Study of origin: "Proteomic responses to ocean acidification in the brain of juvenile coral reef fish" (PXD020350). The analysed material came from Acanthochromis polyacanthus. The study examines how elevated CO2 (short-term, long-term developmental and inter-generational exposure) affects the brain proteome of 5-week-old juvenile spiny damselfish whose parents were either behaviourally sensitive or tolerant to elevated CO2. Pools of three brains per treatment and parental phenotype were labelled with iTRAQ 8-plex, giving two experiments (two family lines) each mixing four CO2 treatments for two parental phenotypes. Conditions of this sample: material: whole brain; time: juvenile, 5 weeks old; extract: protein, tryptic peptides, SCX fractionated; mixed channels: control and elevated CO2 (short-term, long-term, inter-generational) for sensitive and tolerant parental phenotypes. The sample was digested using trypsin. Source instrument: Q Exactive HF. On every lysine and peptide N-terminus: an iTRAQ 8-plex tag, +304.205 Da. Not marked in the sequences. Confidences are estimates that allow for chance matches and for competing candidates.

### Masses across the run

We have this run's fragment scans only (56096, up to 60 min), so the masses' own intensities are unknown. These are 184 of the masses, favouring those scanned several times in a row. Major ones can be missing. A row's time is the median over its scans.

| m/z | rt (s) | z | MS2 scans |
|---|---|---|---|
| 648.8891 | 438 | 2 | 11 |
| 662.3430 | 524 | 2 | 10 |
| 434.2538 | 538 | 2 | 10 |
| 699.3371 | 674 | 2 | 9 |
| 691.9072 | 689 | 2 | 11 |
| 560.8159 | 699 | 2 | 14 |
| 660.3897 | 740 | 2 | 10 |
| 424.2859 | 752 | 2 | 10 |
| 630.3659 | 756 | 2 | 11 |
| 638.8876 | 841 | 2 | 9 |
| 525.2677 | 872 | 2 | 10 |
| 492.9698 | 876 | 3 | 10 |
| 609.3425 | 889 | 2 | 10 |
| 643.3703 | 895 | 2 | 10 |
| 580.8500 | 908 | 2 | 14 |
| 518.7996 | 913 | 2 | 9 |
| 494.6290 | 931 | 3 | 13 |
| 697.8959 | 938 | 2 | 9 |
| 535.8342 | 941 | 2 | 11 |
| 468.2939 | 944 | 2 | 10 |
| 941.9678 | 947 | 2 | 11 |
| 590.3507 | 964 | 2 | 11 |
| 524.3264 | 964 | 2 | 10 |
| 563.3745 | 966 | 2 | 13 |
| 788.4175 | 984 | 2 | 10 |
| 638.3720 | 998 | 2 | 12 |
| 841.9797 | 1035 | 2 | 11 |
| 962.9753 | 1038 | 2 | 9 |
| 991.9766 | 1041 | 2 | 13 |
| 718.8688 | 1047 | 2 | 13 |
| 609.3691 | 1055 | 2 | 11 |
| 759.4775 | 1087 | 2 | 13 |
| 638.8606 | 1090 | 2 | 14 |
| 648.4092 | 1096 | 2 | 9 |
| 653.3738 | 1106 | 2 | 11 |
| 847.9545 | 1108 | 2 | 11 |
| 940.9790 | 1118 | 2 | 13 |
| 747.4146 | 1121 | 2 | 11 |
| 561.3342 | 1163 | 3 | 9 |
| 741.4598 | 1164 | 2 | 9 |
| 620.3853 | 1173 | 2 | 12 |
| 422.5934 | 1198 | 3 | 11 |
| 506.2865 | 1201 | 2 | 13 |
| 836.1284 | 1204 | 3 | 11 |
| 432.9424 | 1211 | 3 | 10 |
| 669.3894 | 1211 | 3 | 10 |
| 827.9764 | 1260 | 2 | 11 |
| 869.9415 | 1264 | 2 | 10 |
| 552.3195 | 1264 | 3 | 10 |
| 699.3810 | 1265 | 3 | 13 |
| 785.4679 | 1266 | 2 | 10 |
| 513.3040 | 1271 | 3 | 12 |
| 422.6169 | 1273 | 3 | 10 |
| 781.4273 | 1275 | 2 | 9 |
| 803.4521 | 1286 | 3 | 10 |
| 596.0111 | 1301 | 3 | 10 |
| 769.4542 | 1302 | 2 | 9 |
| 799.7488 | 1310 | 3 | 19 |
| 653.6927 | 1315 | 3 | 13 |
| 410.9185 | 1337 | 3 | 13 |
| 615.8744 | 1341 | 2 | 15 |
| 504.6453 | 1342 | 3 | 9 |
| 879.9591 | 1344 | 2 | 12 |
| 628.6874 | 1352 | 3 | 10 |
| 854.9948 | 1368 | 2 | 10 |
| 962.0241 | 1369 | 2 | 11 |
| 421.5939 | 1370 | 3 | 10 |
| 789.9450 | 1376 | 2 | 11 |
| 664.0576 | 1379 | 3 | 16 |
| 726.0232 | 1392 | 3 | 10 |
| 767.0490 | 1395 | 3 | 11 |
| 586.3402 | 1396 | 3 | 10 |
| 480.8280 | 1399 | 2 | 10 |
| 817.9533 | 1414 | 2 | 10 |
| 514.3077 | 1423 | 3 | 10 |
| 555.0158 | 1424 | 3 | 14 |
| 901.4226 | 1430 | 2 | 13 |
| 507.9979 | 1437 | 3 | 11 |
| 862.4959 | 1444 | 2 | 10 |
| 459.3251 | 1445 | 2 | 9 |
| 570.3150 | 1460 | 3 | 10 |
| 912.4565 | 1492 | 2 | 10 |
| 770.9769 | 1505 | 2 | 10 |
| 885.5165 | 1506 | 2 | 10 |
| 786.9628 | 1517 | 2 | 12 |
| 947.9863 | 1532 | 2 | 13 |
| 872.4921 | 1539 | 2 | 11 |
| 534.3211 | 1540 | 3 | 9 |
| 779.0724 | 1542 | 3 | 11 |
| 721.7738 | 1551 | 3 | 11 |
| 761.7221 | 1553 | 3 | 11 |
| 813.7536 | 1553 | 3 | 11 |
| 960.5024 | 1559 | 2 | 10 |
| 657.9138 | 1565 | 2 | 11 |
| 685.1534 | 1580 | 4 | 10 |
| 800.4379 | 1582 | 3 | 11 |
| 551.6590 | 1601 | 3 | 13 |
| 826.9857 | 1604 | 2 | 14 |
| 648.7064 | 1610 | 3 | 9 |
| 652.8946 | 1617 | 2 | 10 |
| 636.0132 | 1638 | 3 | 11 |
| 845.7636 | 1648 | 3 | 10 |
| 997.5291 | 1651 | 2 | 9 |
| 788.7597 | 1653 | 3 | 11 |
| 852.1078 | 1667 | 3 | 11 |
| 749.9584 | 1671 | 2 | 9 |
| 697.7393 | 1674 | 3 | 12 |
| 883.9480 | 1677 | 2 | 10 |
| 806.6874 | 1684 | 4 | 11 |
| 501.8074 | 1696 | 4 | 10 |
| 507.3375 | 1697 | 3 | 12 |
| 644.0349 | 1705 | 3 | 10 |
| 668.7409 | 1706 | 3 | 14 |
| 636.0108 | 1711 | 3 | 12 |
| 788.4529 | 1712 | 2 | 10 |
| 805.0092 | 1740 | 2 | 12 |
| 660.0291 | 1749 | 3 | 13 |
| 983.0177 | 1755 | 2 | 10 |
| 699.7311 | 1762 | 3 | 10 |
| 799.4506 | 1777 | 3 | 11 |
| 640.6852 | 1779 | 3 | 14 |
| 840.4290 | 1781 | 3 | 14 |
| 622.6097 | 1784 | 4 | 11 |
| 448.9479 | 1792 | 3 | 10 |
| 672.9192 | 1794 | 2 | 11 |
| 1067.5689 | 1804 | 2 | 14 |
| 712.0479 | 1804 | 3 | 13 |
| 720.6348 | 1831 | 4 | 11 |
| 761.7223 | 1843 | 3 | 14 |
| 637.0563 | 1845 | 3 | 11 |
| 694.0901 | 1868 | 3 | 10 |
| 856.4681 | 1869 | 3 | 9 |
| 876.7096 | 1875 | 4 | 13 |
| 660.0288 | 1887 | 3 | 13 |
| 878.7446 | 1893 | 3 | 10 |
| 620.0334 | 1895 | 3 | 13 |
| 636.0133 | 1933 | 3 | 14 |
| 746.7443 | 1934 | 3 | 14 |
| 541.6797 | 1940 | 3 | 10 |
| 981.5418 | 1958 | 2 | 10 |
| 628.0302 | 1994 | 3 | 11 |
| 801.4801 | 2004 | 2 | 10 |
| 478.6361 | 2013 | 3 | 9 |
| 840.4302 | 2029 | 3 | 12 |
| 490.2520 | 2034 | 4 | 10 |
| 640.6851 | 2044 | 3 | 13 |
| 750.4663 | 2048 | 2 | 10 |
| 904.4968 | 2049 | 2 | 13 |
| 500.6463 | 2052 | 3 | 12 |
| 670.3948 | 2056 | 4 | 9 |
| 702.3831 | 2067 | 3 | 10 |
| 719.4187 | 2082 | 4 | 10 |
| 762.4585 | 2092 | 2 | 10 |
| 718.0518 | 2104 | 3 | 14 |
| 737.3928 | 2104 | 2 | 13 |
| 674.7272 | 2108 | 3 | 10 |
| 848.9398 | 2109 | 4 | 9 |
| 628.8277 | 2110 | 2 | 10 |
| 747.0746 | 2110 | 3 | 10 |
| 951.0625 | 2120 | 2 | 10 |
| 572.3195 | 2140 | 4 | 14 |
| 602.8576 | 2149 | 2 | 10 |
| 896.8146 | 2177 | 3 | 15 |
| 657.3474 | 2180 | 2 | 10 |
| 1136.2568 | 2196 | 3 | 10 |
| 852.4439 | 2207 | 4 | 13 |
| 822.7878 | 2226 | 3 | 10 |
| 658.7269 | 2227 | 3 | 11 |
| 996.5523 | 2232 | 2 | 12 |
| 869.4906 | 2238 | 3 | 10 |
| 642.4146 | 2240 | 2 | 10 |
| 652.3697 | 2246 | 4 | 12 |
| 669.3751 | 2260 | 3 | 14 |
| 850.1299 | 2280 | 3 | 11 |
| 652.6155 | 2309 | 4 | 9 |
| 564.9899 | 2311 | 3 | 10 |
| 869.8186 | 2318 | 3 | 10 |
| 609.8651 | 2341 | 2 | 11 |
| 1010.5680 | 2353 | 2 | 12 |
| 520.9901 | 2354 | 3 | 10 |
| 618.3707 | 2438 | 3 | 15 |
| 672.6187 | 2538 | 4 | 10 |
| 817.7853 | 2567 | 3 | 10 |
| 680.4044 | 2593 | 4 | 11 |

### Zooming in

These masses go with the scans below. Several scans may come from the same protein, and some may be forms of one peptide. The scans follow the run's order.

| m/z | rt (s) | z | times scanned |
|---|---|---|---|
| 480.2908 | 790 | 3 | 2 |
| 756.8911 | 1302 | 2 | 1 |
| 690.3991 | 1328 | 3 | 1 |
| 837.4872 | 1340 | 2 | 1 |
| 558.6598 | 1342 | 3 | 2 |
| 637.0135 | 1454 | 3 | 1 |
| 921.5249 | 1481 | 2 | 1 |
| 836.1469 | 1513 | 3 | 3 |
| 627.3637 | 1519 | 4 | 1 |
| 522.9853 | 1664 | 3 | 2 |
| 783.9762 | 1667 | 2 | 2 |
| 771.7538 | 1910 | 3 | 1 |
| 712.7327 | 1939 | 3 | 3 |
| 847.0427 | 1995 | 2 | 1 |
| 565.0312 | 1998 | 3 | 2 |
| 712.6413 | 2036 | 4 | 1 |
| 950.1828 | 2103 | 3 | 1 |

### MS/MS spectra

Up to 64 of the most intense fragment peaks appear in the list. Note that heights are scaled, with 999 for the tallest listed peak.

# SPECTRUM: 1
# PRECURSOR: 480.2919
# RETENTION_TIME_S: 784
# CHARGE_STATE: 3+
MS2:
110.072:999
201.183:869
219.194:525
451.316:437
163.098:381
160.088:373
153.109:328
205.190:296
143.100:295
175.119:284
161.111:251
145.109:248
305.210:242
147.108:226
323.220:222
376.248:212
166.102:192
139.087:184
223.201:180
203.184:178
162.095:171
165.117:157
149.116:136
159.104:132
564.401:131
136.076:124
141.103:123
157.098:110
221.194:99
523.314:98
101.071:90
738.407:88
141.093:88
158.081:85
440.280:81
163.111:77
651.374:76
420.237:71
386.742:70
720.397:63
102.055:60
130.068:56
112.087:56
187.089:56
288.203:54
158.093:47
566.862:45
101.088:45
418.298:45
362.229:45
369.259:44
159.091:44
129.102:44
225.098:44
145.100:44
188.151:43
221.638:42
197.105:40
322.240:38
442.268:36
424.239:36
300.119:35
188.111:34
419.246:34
What each peak is: 451.316 is y1, 564.401 is y2, 376.248 is b1, 523.314 is b2, 651.374 is b3, 738.407 is b4, 720.397 is b4-H2O, 101.071 is immonium Q, 110.072 is immonium H, 305.210 is whole tag
Sequence: AFQSHLK
How sure: 0.99
Protein: Synaptojanin-1 (A0A3Q1FUF3)

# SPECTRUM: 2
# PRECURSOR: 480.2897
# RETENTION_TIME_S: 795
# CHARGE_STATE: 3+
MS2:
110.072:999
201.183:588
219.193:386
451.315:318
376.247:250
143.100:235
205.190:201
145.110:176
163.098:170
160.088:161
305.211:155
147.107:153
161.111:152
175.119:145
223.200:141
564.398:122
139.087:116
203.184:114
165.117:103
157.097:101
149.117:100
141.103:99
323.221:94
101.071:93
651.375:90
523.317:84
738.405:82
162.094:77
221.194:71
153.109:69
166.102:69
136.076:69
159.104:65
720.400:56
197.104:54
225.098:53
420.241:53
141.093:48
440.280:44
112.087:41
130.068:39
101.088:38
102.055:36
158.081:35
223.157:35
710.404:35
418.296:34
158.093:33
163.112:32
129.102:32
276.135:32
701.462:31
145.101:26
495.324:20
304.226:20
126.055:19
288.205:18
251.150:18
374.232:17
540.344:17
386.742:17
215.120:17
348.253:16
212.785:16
Same precursor as scan 1 and at about the same time. Shared peaks include scan 1's b1, b2, b3, b4, y1 and y2.
What each peak is: 451.315 is y1, 564.398 is y2, 701.462 is y3, 376.247 is b1, 523.317 is b2, 651.375 is b3, 738.405 is b4, 720.400 is b4-H2O, 348.253 is a1, 495.324 is a2, 101.071 is immonium Q, 110.072 is immonium H, 305.211 is whole tag
Sequence: AFQSHLK
How sure: 0.99
Protein: Synaptojanin-1 (A0A3Q1FUF3)

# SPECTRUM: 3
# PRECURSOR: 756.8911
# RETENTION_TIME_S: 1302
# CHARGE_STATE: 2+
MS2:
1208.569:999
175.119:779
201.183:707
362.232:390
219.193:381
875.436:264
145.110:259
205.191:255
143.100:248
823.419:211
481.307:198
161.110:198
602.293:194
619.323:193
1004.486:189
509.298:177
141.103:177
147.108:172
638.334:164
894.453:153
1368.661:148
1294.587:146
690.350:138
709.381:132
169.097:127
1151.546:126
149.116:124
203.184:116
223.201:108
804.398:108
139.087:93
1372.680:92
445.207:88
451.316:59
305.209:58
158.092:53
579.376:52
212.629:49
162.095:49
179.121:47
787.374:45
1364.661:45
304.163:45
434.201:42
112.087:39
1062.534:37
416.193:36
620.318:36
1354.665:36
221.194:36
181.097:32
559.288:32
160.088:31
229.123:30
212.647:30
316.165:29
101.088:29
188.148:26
What each peak is: 175.119 is y1, 304.163 is y2, 619.323 is y5, 690.350 is y6, 804.398 is y7, 875.436 is y8, 1004.486 is y9, 1151.546 is y10, 362.232 is b1, 509.298 is b2, 638.334 is b3, 709.381 is b4, 823.419 is b5, 894.453 is b6, 1062.534 is b8, 158.092 is y1-NH3, 434.201 is y3-NH3, 602.293 is y5-NH3, 787.374 is y7-NH3, 481.307 is a2, 141.103 is AP-CO internal, 169.097 is AP internal, 316.165 is PAF internal, 445.207 is PAFE internal, 112.087 is immonium R-NH3
Sequence: GFEANAPAFER
How sure: 0.99
Protein: Synaptojanin-1 (A0A3Q1FUF3)

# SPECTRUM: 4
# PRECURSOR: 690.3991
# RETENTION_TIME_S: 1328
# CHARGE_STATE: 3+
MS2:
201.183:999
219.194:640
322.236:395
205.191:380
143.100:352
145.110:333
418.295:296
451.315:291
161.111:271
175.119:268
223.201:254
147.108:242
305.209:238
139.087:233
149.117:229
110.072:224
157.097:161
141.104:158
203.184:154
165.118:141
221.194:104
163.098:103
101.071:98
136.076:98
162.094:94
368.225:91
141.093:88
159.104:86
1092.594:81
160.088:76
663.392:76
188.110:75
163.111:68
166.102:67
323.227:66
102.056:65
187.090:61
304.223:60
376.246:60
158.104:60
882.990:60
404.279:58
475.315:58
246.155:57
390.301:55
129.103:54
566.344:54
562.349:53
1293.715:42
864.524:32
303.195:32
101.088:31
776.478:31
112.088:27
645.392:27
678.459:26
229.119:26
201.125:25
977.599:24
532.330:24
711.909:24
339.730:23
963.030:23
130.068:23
What each peak is: 175.119 is y1, 246.155 is y2, 678.459 is y3, 339.730 is y3++, 864.524 is y5, 977.599 is y6, 1293.715 is y9, 418.295 is b1, 475.315 is b2, 562.349 is b3, 663.392 is b4, 776.478 is b5, 1092.594 is b8, 645.392 is b4-H2O, 390.301 is a1, 112.088 is immonium R-NH3, 305.209 is whole tag
Sequence: LGSTLNSDLADKAR
How sure: 0.90
Protein: Synaptojanin-1 (A0A3Q1FUF3)

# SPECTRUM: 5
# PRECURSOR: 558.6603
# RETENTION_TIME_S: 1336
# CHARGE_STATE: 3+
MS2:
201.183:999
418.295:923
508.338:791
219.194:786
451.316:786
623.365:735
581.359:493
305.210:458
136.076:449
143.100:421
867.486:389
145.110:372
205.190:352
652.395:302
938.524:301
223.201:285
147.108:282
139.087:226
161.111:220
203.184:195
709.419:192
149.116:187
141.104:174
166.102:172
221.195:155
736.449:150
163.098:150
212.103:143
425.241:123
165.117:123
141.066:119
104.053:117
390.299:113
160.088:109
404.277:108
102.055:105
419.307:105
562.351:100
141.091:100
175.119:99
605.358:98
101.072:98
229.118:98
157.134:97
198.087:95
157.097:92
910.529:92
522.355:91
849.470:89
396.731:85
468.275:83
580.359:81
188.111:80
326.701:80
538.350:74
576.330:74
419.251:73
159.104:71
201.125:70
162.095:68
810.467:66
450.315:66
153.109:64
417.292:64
What each peak is: 451.316 is y1, 508.338 is y2, 623.365 is y3, 736.449 is y4, 418.295 is b1, 581.359 is b2, 652.395 is b3, 709.419 is b4, 810.467 is b5, 867.486 is b6, 938.524 is b7, 605.358 is y3-H2O, 849.470 is b6-H2O, 390.299 is a1, 910.529 is a7, 201.125 is LD-CO internal, 229.118 is LD internal, 136.076 is immonium Y, 305.210 is whole tag
Sequence: IYAGTGALDGK
How sure: 0.99
Protein: Synaptojanin-1 (A0A3Q1FUF3)

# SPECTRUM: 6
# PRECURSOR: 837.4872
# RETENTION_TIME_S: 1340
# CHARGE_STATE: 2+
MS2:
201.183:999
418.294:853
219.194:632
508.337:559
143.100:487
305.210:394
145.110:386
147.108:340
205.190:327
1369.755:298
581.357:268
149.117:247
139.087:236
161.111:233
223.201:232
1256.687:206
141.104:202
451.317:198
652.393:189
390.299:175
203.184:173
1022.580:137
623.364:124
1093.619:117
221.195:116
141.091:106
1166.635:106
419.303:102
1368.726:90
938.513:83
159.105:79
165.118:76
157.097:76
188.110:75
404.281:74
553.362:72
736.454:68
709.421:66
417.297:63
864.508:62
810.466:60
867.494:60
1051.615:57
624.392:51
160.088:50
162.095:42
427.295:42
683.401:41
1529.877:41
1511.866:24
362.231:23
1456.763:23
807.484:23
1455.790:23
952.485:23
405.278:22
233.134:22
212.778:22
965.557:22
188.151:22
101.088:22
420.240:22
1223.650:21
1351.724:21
Same neutral mass as scan 5, in a different charge state and at about the same time. The peaks in common include scan 5's b4, b5, b6, b7, y1, y2, y3 and y4.
What each peak is: 451.317 is y1, 508.337 is y2, 623.364 is y3, 736.454 is y4, 807.484 is y5, 864.508 is y6, 965.557 is y7, 1022.580 is y8, 1093.619 is y9, 1256.687 is y10, 418.294 is b1, 581.357 is b2, 652.393 is b3, 709.421 is b4, 810.466 is b5, 867.494 is b6, 938.513 is b7, 1051.615 is b8, 1166.635 is b9, 1223.650 is b10, 390.299 is a1, 553.362 is a2, 624.392 is a3, 305.210 is whole tag
Sequence: IYAGTGALDGK
How sure: 0.99
Protein: Synaptojanin-1 (A0A3Q1FUF3)

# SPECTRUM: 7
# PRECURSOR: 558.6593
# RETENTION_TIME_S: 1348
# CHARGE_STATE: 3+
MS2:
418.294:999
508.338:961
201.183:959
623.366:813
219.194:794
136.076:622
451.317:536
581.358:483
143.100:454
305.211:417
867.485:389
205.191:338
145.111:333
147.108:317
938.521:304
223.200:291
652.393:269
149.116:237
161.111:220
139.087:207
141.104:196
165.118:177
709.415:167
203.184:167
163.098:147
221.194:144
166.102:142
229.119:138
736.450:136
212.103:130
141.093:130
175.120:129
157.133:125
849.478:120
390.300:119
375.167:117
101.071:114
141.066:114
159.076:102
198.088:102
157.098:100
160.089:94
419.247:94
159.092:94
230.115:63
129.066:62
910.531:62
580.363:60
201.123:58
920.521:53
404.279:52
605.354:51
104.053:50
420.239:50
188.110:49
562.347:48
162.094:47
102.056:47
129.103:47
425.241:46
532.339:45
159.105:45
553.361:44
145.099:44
The same precursor as scan 5 and at about the same time. Shared peaks include scan 5's b3, b4, b6, b7, y1, y2, y3 and y4.
What each peak is: 451.317 is y1, 508.338 is y2, 623.366 is y3, 736.450 is y4, 418.294 is b1, 581.358 is b2, 652.393 is b3, 709.415 is b4, 867.485 is b6, 938.521 is b7, 605.354 is y3-H2O, 849.478 is b6-H2O, 390.300 is a1, 553.361 is a2, 910.531 is a7, 101.071 is AG-CO internal, 129.066 is AG internal, 141.066 is GT-H2O internal, 159.076 is GT internal, 201.123 is LD-CO internal, 212.103 is AGT-H2O internal, 229.119 is LD internal, 230.115 is AGT internal, 136.076 is immonium Y, 305.211 is whole tag
Sequence: IYAGTGALDGK
How sure: 0.99
Protein: Synaptojanin-1 (A0A3Q1FUF3)

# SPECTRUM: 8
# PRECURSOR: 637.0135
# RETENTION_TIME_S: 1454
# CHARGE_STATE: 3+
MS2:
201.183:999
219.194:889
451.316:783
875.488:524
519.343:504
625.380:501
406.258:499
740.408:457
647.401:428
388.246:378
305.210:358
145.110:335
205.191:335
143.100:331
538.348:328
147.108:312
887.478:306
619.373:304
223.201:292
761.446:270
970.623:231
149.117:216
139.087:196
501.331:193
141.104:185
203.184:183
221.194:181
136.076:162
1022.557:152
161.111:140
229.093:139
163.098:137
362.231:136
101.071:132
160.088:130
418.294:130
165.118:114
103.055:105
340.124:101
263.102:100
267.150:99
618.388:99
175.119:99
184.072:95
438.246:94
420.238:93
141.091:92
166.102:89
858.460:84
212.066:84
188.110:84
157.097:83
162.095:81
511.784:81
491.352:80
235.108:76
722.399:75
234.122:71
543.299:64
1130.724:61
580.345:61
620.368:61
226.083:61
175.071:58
What each peak is: 451.316 is y1, 538.348 is y2, 625.380 is y3, 740.408 is y4, 887.478 is y5, 406.258 is b1, 519.343 is b2, 647.401 is b3, 761.446 is b4, 875.488 is b5, 1022.557 is b6, 722.399 is y4-H2O, 501.331 is b2-H2O, 858.460 is b5-NH3, 491.352 is a2, 101.071 is immonium Q, 305.210 is whole tag
Sequence: TIQNNFFDSSK
How sure: 0.99
Protein: Synaptojanin-1 (A0A3Q1FUF3)

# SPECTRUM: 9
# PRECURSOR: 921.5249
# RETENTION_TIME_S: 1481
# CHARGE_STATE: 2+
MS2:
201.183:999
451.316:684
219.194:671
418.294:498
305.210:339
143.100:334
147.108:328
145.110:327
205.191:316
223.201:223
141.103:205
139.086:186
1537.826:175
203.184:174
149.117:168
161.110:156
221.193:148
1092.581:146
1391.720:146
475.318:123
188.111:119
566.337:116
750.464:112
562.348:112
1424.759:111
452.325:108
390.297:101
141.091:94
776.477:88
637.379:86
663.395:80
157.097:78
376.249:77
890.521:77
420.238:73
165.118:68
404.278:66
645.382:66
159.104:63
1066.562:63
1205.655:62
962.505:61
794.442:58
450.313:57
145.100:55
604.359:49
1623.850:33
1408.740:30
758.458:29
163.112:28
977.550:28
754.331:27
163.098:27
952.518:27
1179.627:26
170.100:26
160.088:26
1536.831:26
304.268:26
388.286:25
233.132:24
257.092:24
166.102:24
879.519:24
Against scan 4, the neutral mass is about 227.14 Da lighter. The peaks in common include that scan's b1, b2, b3, b4, b5 and b8. Shifted by that mass: that scan's y3 to 451.316 (y1 here), y5 to 637.379 (y3 here), y6 to 750.464 (y4 here), y9 to 1066.562 (y7 here).
What each peak is: 451.316 is y1, 566.337 is y2, 637.379 is y3, 750.464 is y4, 952.518 is y6, 1066.562 is y7, 1424.759 is y11, 418.294 is b1, 475.318 is b2, 562.348 is b3, 663.395 is b4, 776.477 is b5, 890.521 is b6, 977.550 is b7, 1092.581 is b8, 1205.655 is b9, 1391.720 is b11, 645.382 is b4-H2O, 758.458 is b5-H2O, 390.297 is a1, 305.210 is whole tag
Sequence: LGSTLNSDLADK
How sure: 0.99
Protein: Synaptojanin-1 (A0A3Q1FUF3)

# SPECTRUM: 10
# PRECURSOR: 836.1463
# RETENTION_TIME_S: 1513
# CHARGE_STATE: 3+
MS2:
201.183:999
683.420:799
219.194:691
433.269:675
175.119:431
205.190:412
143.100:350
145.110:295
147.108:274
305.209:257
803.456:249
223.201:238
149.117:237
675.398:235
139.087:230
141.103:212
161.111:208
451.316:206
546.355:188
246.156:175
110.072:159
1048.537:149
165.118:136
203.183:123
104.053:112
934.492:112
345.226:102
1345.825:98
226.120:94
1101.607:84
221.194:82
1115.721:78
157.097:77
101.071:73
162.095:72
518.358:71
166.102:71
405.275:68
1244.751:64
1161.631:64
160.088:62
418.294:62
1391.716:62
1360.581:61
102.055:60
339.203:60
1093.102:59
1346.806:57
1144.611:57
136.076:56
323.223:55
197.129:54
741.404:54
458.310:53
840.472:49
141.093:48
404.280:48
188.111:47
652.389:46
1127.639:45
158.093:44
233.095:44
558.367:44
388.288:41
What each peak is: 175.119 is y1, 246.156 is y2, 345.226 is y3, 458.310 is y4, 683.420 is y6, 1115.721 is y7, 558.367 is y7++, 1244.751 is y8, 1345.825 is y9, 433.269 is b1, 546.355 is b2, 675.398 is b3, 803.456 is b4, 934.492 is b5, 1048.537 is b6, 1161.631 is b7, 1391.716 is b9, 158.093 is y1-NH3, 1144.611 is b7-NH3, 405.275 is a1, 518.358 is a2, 339.203 is PQL internal, 101.071 is immonium Q, 102.055 is immonium E, 104.053 is immonium M
Sequence: QLEQMNLTEKPQLVAR
How sure: 0.99
Protein: Synaptojanin-1 (A0A3Q1FUF3)

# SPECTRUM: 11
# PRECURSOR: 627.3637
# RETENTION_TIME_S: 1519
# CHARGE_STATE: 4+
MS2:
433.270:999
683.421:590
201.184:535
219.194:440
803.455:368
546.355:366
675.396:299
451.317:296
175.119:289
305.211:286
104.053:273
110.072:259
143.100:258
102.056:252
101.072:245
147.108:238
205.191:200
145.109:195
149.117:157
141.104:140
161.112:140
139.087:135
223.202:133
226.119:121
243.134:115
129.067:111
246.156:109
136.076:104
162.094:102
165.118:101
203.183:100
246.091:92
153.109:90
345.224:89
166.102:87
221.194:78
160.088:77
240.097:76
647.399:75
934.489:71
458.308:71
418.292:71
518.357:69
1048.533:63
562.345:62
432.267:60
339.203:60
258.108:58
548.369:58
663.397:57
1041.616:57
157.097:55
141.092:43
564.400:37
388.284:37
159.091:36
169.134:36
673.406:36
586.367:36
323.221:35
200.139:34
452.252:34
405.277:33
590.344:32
The same neutral mass as scan 10, in a different charge state and at about the same time. Shared peaks include that scan's b4, b5, b6, y1, y2, y3, y4 and y6.
What each peak is: 175.119 is y1, 246.156 is y2, 345.224 is y3, 458.308 is y4, 586.367 is y5, 683.421 is y6, 673.406 is y9++, 433.270 is b1, 546.355 is b2, 675.396 is b3, 803.455 is b4, 934.489 is b5, 1048.533 is b6, 405.277 is a1, 518.357 is a2, 647.399 is a3, 339.203 is PQL internal, 663.397 is TEK internal, 101.072 is immonium Q, 102.056 is immonium E, 104.053 is immonium M, 305.211 is whole tag
Sequence: QLEQMNLTEKPQLVAR
How sure: 0.99
Protein: Synaptojanin-1 (A0A3Q1FUF3)

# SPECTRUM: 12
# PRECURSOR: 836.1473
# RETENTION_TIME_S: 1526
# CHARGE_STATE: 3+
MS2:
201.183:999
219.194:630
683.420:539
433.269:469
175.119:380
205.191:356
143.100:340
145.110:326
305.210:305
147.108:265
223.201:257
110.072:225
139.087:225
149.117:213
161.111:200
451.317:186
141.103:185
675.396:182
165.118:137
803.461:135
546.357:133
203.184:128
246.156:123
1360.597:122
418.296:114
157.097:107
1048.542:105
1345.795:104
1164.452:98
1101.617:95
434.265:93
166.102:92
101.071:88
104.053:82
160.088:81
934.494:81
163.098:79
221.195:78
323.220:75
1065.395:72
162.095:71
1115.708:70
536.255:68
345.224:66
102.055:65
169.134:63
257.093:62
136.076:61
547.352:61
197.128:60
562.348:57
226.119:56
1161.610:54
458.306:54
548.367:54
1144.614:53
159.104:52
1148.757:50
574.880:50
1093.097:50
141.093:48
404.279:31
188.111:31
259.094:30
The same precursor as scan 10 and at about the same time. Recurring here: that scan's b6, b7, y1, y2, y3, y4, y6 and y7.
What each peak is: 175.119 is y1, 246.156 is y2, 345.224 is y3, 458.306 is y4, 683.420 is y6, 1115.708 is y7, 1345.795 is y9, 433.269 is b1, 546.357 is b2, 675.396 is b3, 803.461 is b4, 934.494 is b5, 1048.542 is b6, 1161.610 is b7, 1144.614 is b7-NH3, 101.071 is immonium Q, 102.055 is immonium E, 104.053 is immonium M, 305.210 is whole tag
Sequence: QLEQMNLTEKPQLVAR
How sure: 0.99
Protein: Synaptojanin-1 (A0A3Q1FUF3)

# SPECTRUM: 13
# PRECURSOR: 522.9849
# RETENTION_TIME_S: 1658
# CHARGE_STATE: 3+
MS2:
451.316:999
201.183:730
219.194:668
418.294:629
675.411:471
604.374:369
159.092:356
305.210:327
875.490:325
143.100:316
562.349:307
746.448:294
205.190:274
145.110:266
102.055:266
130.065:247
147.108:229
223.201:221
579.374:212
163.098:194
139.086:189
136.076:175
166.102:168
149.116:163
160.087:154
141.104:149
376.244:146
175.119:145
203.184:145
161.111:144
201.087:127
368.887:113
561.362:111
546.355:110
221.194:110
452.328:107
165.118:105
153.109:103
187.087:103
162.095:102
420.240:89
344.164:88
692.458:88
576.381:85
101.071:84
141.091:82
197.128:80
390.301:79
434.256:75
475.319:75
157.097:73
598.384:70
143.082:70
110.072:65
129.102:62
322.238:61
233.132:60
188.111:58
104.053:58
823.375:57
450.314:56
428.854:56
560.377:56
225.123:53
What each peak is: 451.316 is y1, 579.374 is y2, 692.458 is y3, 418.294 is b1, 604.374 is b2, 675.411 is b3, 746.448 is b4, 875.490 is b5, 561.362 is y2-H2O, 562.349 is y2-NH3, 390.301 is a1, 576.381 is a2, 101.071 is immonium Q, 102.055 is immonium E, 159.092 is immonium W, 305.210 is whole tag
Sequence: LWAAELQK
How sure: 0.99
Protein: Synaptojanin-1 (A0A3Q1FUF3)

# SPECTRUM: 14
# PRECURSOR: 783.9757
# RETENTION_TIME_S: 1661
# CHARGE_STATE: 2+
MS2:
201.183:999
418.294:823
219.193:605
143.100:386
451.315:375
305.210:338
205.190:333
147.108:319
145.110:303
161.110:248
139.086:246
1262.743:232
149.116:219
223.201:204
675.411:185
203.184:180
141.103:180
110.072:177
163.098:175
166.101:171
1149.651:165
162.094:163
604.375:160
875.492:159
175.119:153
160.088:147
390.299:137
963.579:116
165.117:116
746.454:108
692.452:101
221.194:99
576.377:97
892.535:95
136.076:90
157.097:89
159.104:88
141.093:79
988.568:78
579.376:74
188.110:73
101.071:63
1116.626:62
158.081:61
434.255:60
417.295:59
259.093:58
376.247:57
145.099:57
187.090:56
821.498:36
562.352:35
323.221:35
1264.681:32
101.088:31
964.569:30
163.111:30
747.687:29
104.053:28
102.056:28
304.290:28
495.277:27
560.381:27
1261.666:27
Same neutral mass as scan 13, in a different charge state and at about the same time. Recurring here: scan 13's b1, b2, b3, b4, b5, y1, y2 and y3.
What each peak is: 451.315 is y1, 579.376 is y2, 692.452 is y3, 821.498 is y4, 892.535 is y5, 963.579 is y6, 1149.651 is y7, 418.294 is b1, 604.375 is b2, 675.411 is b3, 746.454 is b4, 875.492 is b5, 988.568 is b6, 1116.626 is b7, 562.352 is y2-NH3, 390.299 is a1, 576.377 is a2, 101.071 is immonium Q, 102.056 is immonium E, 305.210 is whole tag
Sequence: LWAAELQK
How sure: 0.99
Protein: Synaptojanin-1 (A0A3Q1FUF3)

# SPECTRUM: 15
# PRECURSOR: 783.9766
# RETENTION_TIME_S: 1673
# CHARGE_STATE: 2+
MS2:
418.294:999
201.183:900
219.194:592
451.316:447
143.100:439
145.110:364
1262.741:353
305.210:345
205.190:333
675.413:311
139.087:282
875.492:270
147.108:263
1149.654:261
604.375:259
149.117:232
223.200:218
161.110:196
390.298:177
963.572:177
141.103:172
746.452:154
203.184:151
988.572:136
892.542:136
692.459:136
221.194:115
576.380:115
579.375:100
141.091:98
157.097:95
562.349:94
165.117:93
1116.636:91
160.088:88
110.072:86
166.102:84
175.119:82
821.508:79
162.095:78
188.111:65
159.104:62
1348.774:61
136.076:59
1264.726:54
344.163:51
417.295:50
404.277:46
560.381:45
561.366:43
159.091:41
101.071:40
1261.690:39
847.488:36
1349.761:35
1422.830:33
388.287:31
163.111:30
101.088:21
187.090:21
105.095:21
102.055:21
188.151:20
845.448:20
The same precursor as scan 14 and at about the same time. Recurring here: scan 14's b7, y1, y2, y3, y4, y5, y6 and y7.
What each peak is: 451.316 is y1, 579.375 is y2, 692.459 is y3, 821.508 is y4, 892.542 is y5, 963.572 is y6, 1149.654 is y7, 418.294 is b1, 604.375 is b2, 675.413 is b3, 746.452 is b4, 875.492 is b5, 988.572 is b6, 1116.636 is b7, 561.366 is y2-H2O, 562.349 is y2-NH3, 390.298 is a1, 576.380 is a2, 101.071 is immonium Q, 102.055 is immonium E, 159.091 is immonium W, 305.210 is whole tag
Sequence: LWAAELQK
How sure: 0.99
Protein: Synaptojanin-1 (A0A3Q1FUF3)

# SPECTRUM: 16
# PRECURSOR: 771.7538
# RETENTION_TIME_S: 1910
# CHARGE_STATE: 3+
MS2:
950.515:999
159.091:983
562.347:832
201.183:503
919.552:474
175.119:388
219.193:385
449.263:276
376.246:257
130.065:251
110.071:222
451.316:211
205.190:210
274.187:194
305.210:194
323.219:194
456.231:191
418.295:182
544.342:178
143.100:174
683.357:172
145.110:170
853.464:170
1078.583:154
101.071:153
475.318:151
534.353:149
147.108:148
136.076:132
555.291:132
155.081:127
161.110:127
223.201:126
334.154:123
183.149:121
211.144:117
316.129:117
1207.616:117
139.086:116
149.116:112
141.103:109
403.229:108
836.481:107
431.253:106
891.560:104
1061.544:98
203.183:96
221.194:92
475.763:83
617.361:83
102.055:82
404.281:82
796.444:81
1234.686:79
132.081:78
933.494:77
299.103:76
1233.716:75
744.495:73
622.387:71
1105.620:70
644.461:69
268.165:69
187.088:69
What each peak is: 175.119 is y1, 456.231 is y4, 555.291 is y5, 683.357 is y6, 796.444 is y7, 853.464 is y8, 950.515 is y9, 475.763 is y9++, 1078.583 is y10, 1207.616 is y11, 449.263 is b2, 562.347 is b3, 919.552 is b6, 1105.620 is b7, 1234.686 is b8, 933.494 is y9-NH3, 1061.544 is y10-NH3, 431.253 is b2-H2O, 544.342 is b3-H2O, 534.353 is a3, 891.560 is a6, 155.081 is PG internal, 183.149 is IP-CO internal, 211.144 is IP internal, 268.165 is PGI internal, 316.129 is WE internal, 334.154 is FW internal, 101.071 is immonium Q, 102.055 is immonium E, 110.071 is immonium H, 159.091 is immonium W, 305.210 is whole tag
Sequence: GSIPLFWEQPGIQVGSHR isolated at M+1
How sure: 0.99
Protein: Synaptojanin-1 (A0A3Q1FUF3)

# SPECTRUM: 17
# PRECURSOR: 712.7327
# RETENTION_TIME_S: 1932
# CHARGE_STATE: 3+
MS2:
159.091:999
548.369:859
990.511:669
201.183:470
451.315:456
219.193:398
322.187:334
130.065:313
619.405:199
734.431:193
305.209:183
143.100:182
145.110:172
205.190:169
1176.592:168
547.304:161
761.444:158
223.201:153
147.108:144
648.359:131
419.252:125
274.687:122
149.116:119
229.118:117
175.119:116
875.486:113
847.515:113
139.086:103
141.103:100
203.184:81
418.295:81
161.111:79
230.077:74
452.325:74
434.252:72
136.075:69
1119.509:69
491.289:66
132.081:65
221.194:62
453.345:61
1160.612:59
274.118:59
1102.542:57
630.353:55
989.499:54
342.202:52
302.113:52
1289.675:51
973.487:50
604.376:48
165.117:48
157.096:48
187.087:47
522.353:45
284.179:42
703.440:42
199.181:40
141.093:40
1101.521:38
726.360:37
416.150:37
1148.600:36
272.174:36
What each peak is: 451.315 is y1, 548.369 is y2, 274.687 is y2++, 619.405 is y3, 734.431 is y4, 847.515 is y5, 419.252 is b1, 648.359 is b3, 761.444 is b4, 875.486 is b5, 990.511 is b6, 1176.592 is b7, 1289.675 is b8, 630.353 is b3-H2O, 973.487 is b6-NH3, 1148.600 is a7, 229.118 is LD internal, 230.077 is ND internal, 274.118 is DW-CO internal, 302.113 is DW internal, 342.202 is LLD internal, 159.091 is immonium W, 305.209 is whole tag
Sequence: NQTLNDWLLDAPK
How sure: 0.99
Protein: Synaptojanin-1 (A0A3Q1FUF3)

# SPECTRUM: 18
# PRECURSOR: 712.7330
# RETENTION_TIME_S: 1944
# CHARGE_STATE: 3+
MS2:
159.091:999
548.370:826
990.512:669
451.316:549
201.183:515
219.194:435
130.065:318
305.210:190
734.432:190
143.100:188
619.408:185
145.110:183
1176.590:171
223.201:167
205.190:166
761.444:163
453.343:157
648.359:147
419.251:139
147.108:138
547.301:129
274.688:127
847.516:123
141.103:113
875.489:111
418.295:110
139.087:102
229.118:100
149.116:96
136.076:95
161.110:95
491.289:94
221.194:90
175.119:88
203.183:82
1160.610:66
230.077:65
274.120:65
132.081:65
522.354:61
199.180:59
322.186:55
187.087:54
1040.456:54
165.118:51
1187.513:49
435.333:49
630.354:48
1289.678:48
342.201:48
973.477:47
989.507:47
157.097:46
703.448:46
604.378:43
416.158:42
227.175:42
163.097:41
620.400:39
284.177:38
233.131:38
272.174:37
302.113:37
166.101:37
Same precursor as scan 17 and at about the same time. Shared peaks include that scan's b7, b8, y1, y2, y2++, y3, y4 and y5.
What each peak is: 451.316 is y1, 548.370 is y2, 274.688 is y2++, 619.408 is y3, 734.432 is y4, 847.516 is y5, 419.251 is b1, 648.359 is b3, 761.444 is b4, 875.489 is b5, 990.512 is b6, 1176.590 is b7, 1289.678 is b8, 630.354 is b3-H2O, 973.477 is b6-NH3, 199.180 is LL-CO internal, 227.175 is LL internal, 229.118 is LD internal, 230.077 is ND internal, 274.120 is DW-CO internal, 302.113 is DW internal, 342.201 is LLD internal, 416.158 is NDW internal, 159.091 is immonium W, 305.210 is whole tag
Sequence: NQTLNDWLLDAPK
How sure: 0.99
Protein: Synaptojanin-1 (A0A3Q1FUF3)

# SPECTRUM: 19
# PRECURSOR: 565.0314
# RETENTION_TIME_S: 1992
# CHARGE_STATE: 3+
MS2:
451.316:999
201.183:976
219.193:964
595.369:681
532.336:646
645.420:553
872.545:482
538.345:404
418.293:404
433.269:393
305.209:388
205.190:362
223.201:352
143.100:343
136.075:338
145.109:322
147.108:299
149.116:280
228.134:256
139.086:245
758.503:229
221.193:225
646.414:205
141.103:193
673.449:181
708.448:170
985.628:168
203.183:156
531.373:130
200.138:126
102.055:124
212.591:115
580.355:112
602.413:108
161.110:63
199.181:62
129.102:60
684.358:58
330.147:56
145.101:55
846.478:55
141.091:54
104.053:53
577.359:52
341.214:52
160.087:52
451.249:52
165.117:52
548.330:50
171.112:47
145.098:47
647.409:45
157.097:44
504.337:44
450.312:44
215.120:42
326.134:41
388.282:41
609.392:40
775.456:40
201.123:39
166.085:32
What each peak is: 451.316 is y1, 538.345 is y2, 595.369 is y3, 708.448 is y4, 433.269 is b1, 532.336 is b2, 645.420 is b3, 758.503 is b4, 872.545 is b5, 985.628 is b6, 577.359 is y3-H2O, 504.337 is a2, 341.214 is IIN internal, 305.209 is whole tag
Sequence: QVIINLLGSK
How sure: 0.99
Protein: Synaptojanin-1 (A0A3Q1FUF3)

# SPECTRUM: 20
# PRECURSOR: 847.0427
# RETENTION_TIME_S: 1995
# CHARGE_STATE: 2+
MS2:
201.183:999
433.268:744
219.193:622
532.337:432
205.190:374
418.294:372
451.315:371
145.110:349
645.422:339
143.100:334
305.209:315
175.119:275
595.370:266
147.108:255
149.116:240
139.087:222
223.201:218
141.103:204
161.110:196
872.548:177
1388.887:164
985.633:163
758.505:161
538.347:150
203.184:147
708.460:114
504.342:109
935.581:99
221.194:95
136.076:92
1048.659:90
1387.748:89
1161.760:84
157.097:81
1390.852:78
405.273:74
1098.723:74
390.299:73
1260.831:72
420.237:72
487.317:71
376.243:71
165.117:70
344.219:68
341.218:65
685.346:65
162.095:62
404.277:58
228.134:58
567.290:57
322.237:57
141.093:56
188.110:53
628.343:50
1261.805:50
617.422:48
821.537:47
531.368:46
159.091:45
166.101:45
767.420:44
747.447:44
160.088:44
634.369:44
The same neutral mass as scan 19, in a different charge state and at about the same time. The peaks in common include scan 19's b3, b4, b5, b6, y1, y2, y3 and y4.
What each peak is: 451.315 is y1, 538.347 is y2, 595.370 is y3, 708.460 is y4, 821.537 is y5, 935.581 is y6, 1048.659 is y7, 1161.760 is y8, 1260.831 is y9, 433.268 is b1, 532.337 is b2, 645.422 is b3, 758.505 is b4, 872.548 is b5, 985.633 is b6, 1098.723 is b7, 405.273 is a1, 504.342 is a2, 617.422 is a3, 341.218 is IIN internal, 305.209 is whole tag
Sequence: QVIINLLGSK
How sure: 0.99
Protein: Synaptojanin-1 (A0A3Q1FUF3)

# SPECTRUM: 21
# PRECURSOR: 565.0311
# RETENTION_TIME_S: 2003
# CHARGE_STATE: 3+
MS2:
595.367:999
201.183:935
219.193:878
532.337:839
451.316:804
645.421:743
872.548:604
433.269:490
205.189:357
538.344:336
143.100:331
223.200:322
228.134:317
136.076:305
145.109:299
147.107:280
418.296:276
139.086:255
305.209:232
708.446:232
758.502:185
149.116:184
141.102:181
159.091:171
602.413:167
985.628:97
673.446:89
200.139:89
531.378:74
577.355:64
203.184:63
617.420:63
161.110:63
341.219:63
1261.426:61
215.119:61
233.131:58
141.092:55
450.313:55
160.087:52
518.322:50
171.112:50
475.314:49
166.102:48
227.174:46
The same neutral mass as scan 20, in a different charge state and at about the same time. Shared peaks include scan 20's b3, b4, b5, b6, y1, y2, y3 and y4.
What each peak is: 451.316 is y1, 538.344 is y2, 595.367 is y3, 708.446 is y4, 433.269 is b1, 532.337 is b2, 645.421 is b3, 758.502 is b4, 872.548 is b5, 985.628 is b6, 577.355 is y3-H2O, 617.420 is a3, 171.112 is LG internal, 200.139 is IN-CO internal, 227.174 is II internal, 228.134 is IN internal, 305.209 is whole tag
Sequence: QVIINLLGSK
How sure: 0.99
Protein: Synaptojanin-1 (A0A3Q1FUF3)

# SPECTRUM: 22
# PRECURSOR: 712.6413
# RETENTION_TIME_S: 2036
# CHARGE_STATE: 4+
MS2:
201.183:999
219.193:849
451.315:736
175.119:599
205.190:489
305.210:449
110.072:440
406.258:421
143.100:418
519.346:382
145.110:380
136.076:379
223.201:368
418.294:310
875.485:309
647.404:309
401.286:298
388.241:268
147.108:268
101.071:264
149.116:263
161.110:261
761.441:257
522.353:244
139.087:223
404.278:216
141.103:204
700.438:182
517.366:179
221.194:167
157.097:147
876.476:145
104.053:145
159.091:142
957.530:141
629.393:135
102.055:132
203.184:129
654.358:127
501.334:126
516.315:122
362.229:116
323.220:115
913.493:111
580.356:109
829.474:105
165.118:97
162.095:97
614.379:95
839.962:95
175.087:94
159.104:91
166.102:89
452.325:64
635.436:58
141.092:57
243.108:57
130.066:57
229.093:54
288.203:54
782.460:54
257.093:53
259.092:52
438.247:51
Against scan 8, this peptide measures about 938.52 Da heavier. The peaks in common include scan 8's b1, b2, b3, b4 and b5.
What each peak is: 175.119 is y1, 288.203 is y2, 401.286 is y3, 516.315 is y4, 629.393 is y5, 700.438 is y6, 829.474 is y7, 957.530 is y8, 782.460 is y11++, 839.962 is y12++, 913.493 is y13++, 406.258 is b1, 519.346 is b2, 647.404 is b3, 761.441 is b4, 875.485 is b5, 501.334 is b2-H2O, 101.071 is immonium Q, 102.055 is immonium E, 305.210 is whole tag
Sequence: TIQNNFFDSSKQEAIDILR
How sure: 0.99
Protein: Synaptojanin-1 (A0A3Q1FUF3)

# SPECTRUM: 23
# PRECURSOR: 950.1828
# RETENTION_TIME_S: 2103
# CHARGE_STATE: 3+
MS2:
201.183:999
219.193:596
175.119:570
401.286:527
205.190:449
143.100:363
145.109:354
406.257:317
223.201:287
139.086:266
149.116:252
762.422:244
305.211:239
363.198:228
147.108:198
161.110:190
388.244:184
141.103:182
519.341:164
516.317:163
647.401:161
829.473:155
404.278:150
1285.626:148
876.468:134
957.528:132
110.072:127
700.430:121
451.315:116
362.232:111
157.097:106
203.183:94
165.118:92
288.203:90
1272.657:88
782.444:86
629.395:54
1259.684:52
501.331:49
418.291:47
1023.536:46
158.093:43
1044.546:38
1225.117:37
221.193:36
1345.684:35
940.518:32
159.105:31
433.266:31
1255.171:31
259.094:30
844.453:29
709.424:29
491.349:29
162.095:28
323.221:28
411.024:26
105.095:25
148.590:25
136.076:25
Relative to scan 22, this peptide measures about 0.99 Da heavier. Recurring here: scan 22's y2, y3, y4, y5, y6, y7, y8 and y11++. Shifted by that mass: that scan's b4 to 762.422, b5 to 876.468.
What each peak is: 175.119 is y1, 288.203 is y2, 401.286 is y3, 516.317 is y4, 629.395 is y5, 700.430 is y6, 829.473 is y7, 957.528 is y8, 782.444 is y11++, 406.257 is b1, 519.341 is b2, 647.401 is b3, 762.422 is b4, 876.468 is b5, 1023.536 is b6, 1285.626 is b8, 158.093 is y1-NH3, 940.518 is y8-NH3, 501.331 is b2-H2O, 1272.657 is b17-NH3++, 491.349 is a2, 305.211 is whole tag
Sequence: TIQN[+0.9840]NFFDSSKQEAIDILR
How sure: 0.85
Also possible: TIQNN[+0.9840]FFDSSKQEAIDILR - 0.10
Protein: Synaptojanin-1 (A0A3Q1FUF3)

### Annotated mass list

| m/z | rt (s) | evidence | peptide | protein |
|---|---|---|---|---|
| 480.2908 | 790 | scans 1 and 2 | AFQSHLK | Synaptojanin-1 (A0A3Q1FUF3) |
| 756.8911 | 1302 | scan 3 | GFEANAPAFER | Synaptojanin-1 (A0A3Q1FUF3) |
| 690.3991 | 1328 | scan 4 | LGSTLNSDLADKAR | Synaptojanin-1 (A0A3Q1FUF3) |
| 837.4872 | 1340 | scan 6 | IYAGTGALDGK | Synaptojanin-1 (A0A3Q1FUF3) |
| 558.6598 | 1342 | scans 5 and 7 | IYAGTGALDGK | Synaptojanin-1 (A0A3Q1FUF3) |
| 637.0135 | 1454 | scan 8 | TIQNNFFDSSK | Synaptojanin-1 (A0A3Q1FUF3) |
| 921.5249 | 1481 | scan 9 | LGSTLNSDLADK | Synaptojanin-1 (A0A3Q1FUF3) |
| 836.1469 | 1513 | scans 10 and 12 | QLEQMNLTEKPQLVAR | Synaptojanin-1 (A0A3Q1FUF3) |
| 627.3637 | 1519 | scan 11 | QLEQMNLTEKPQLVAR | Synaptojanin-1 (A0A3Q1FUF3) |
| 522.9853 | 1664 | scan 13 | LWAAELQK | Synaptojanin-1 (A0A3Q1FUF3) |
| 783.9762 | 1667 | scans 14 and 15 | LWAAELQK | Synaptojanin-1 (A0A3Q1FUF3) |
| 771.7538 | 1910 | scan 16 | GSIPLFWEQPGIQVGSHR isolated at M+1 | Synaptojanin-1 (A0A3Q1FUF3) |
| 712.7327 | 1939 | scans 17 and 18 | NQTLNDWLLDAPK | Synaptojanin-1 (A0A3Q1FUF3) |
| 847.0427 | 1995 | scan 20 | QVIINLLGSK | Synaptojanin-1 (A0A3Q1FUF3) |
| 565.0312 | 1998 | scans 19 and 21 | QVIINLLGSK | Synaptojanin-1 (A0A3Q1FUF3) |
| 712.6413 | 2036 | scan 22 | TIQNNFFDSSKQEAIDILR | Synaptojanin-1 (A0A3Q1FUF3) |
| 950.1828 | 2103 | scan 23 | TIQN[+0.9840]NFFDSSKQEAIDILR (site uncertain) | Synaptojanin-1 (A0A3Q1FUF3) |

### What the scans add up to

- Scans 1, 2, 3, 4, 5, 6, 7, 8, 9, 10, 11, 12, 13, 14, 15, 16, 17, 18, 19, 20, 21, 22 and 23: 12 peptides of Synaptojanin-1 (A0A3Q1FUF3). These scans cover residues 251-268, 274-284, 296-305, 314-320, 407-422, 441-451, 464-496, 557-569 and 612-619 of its 1684 residues.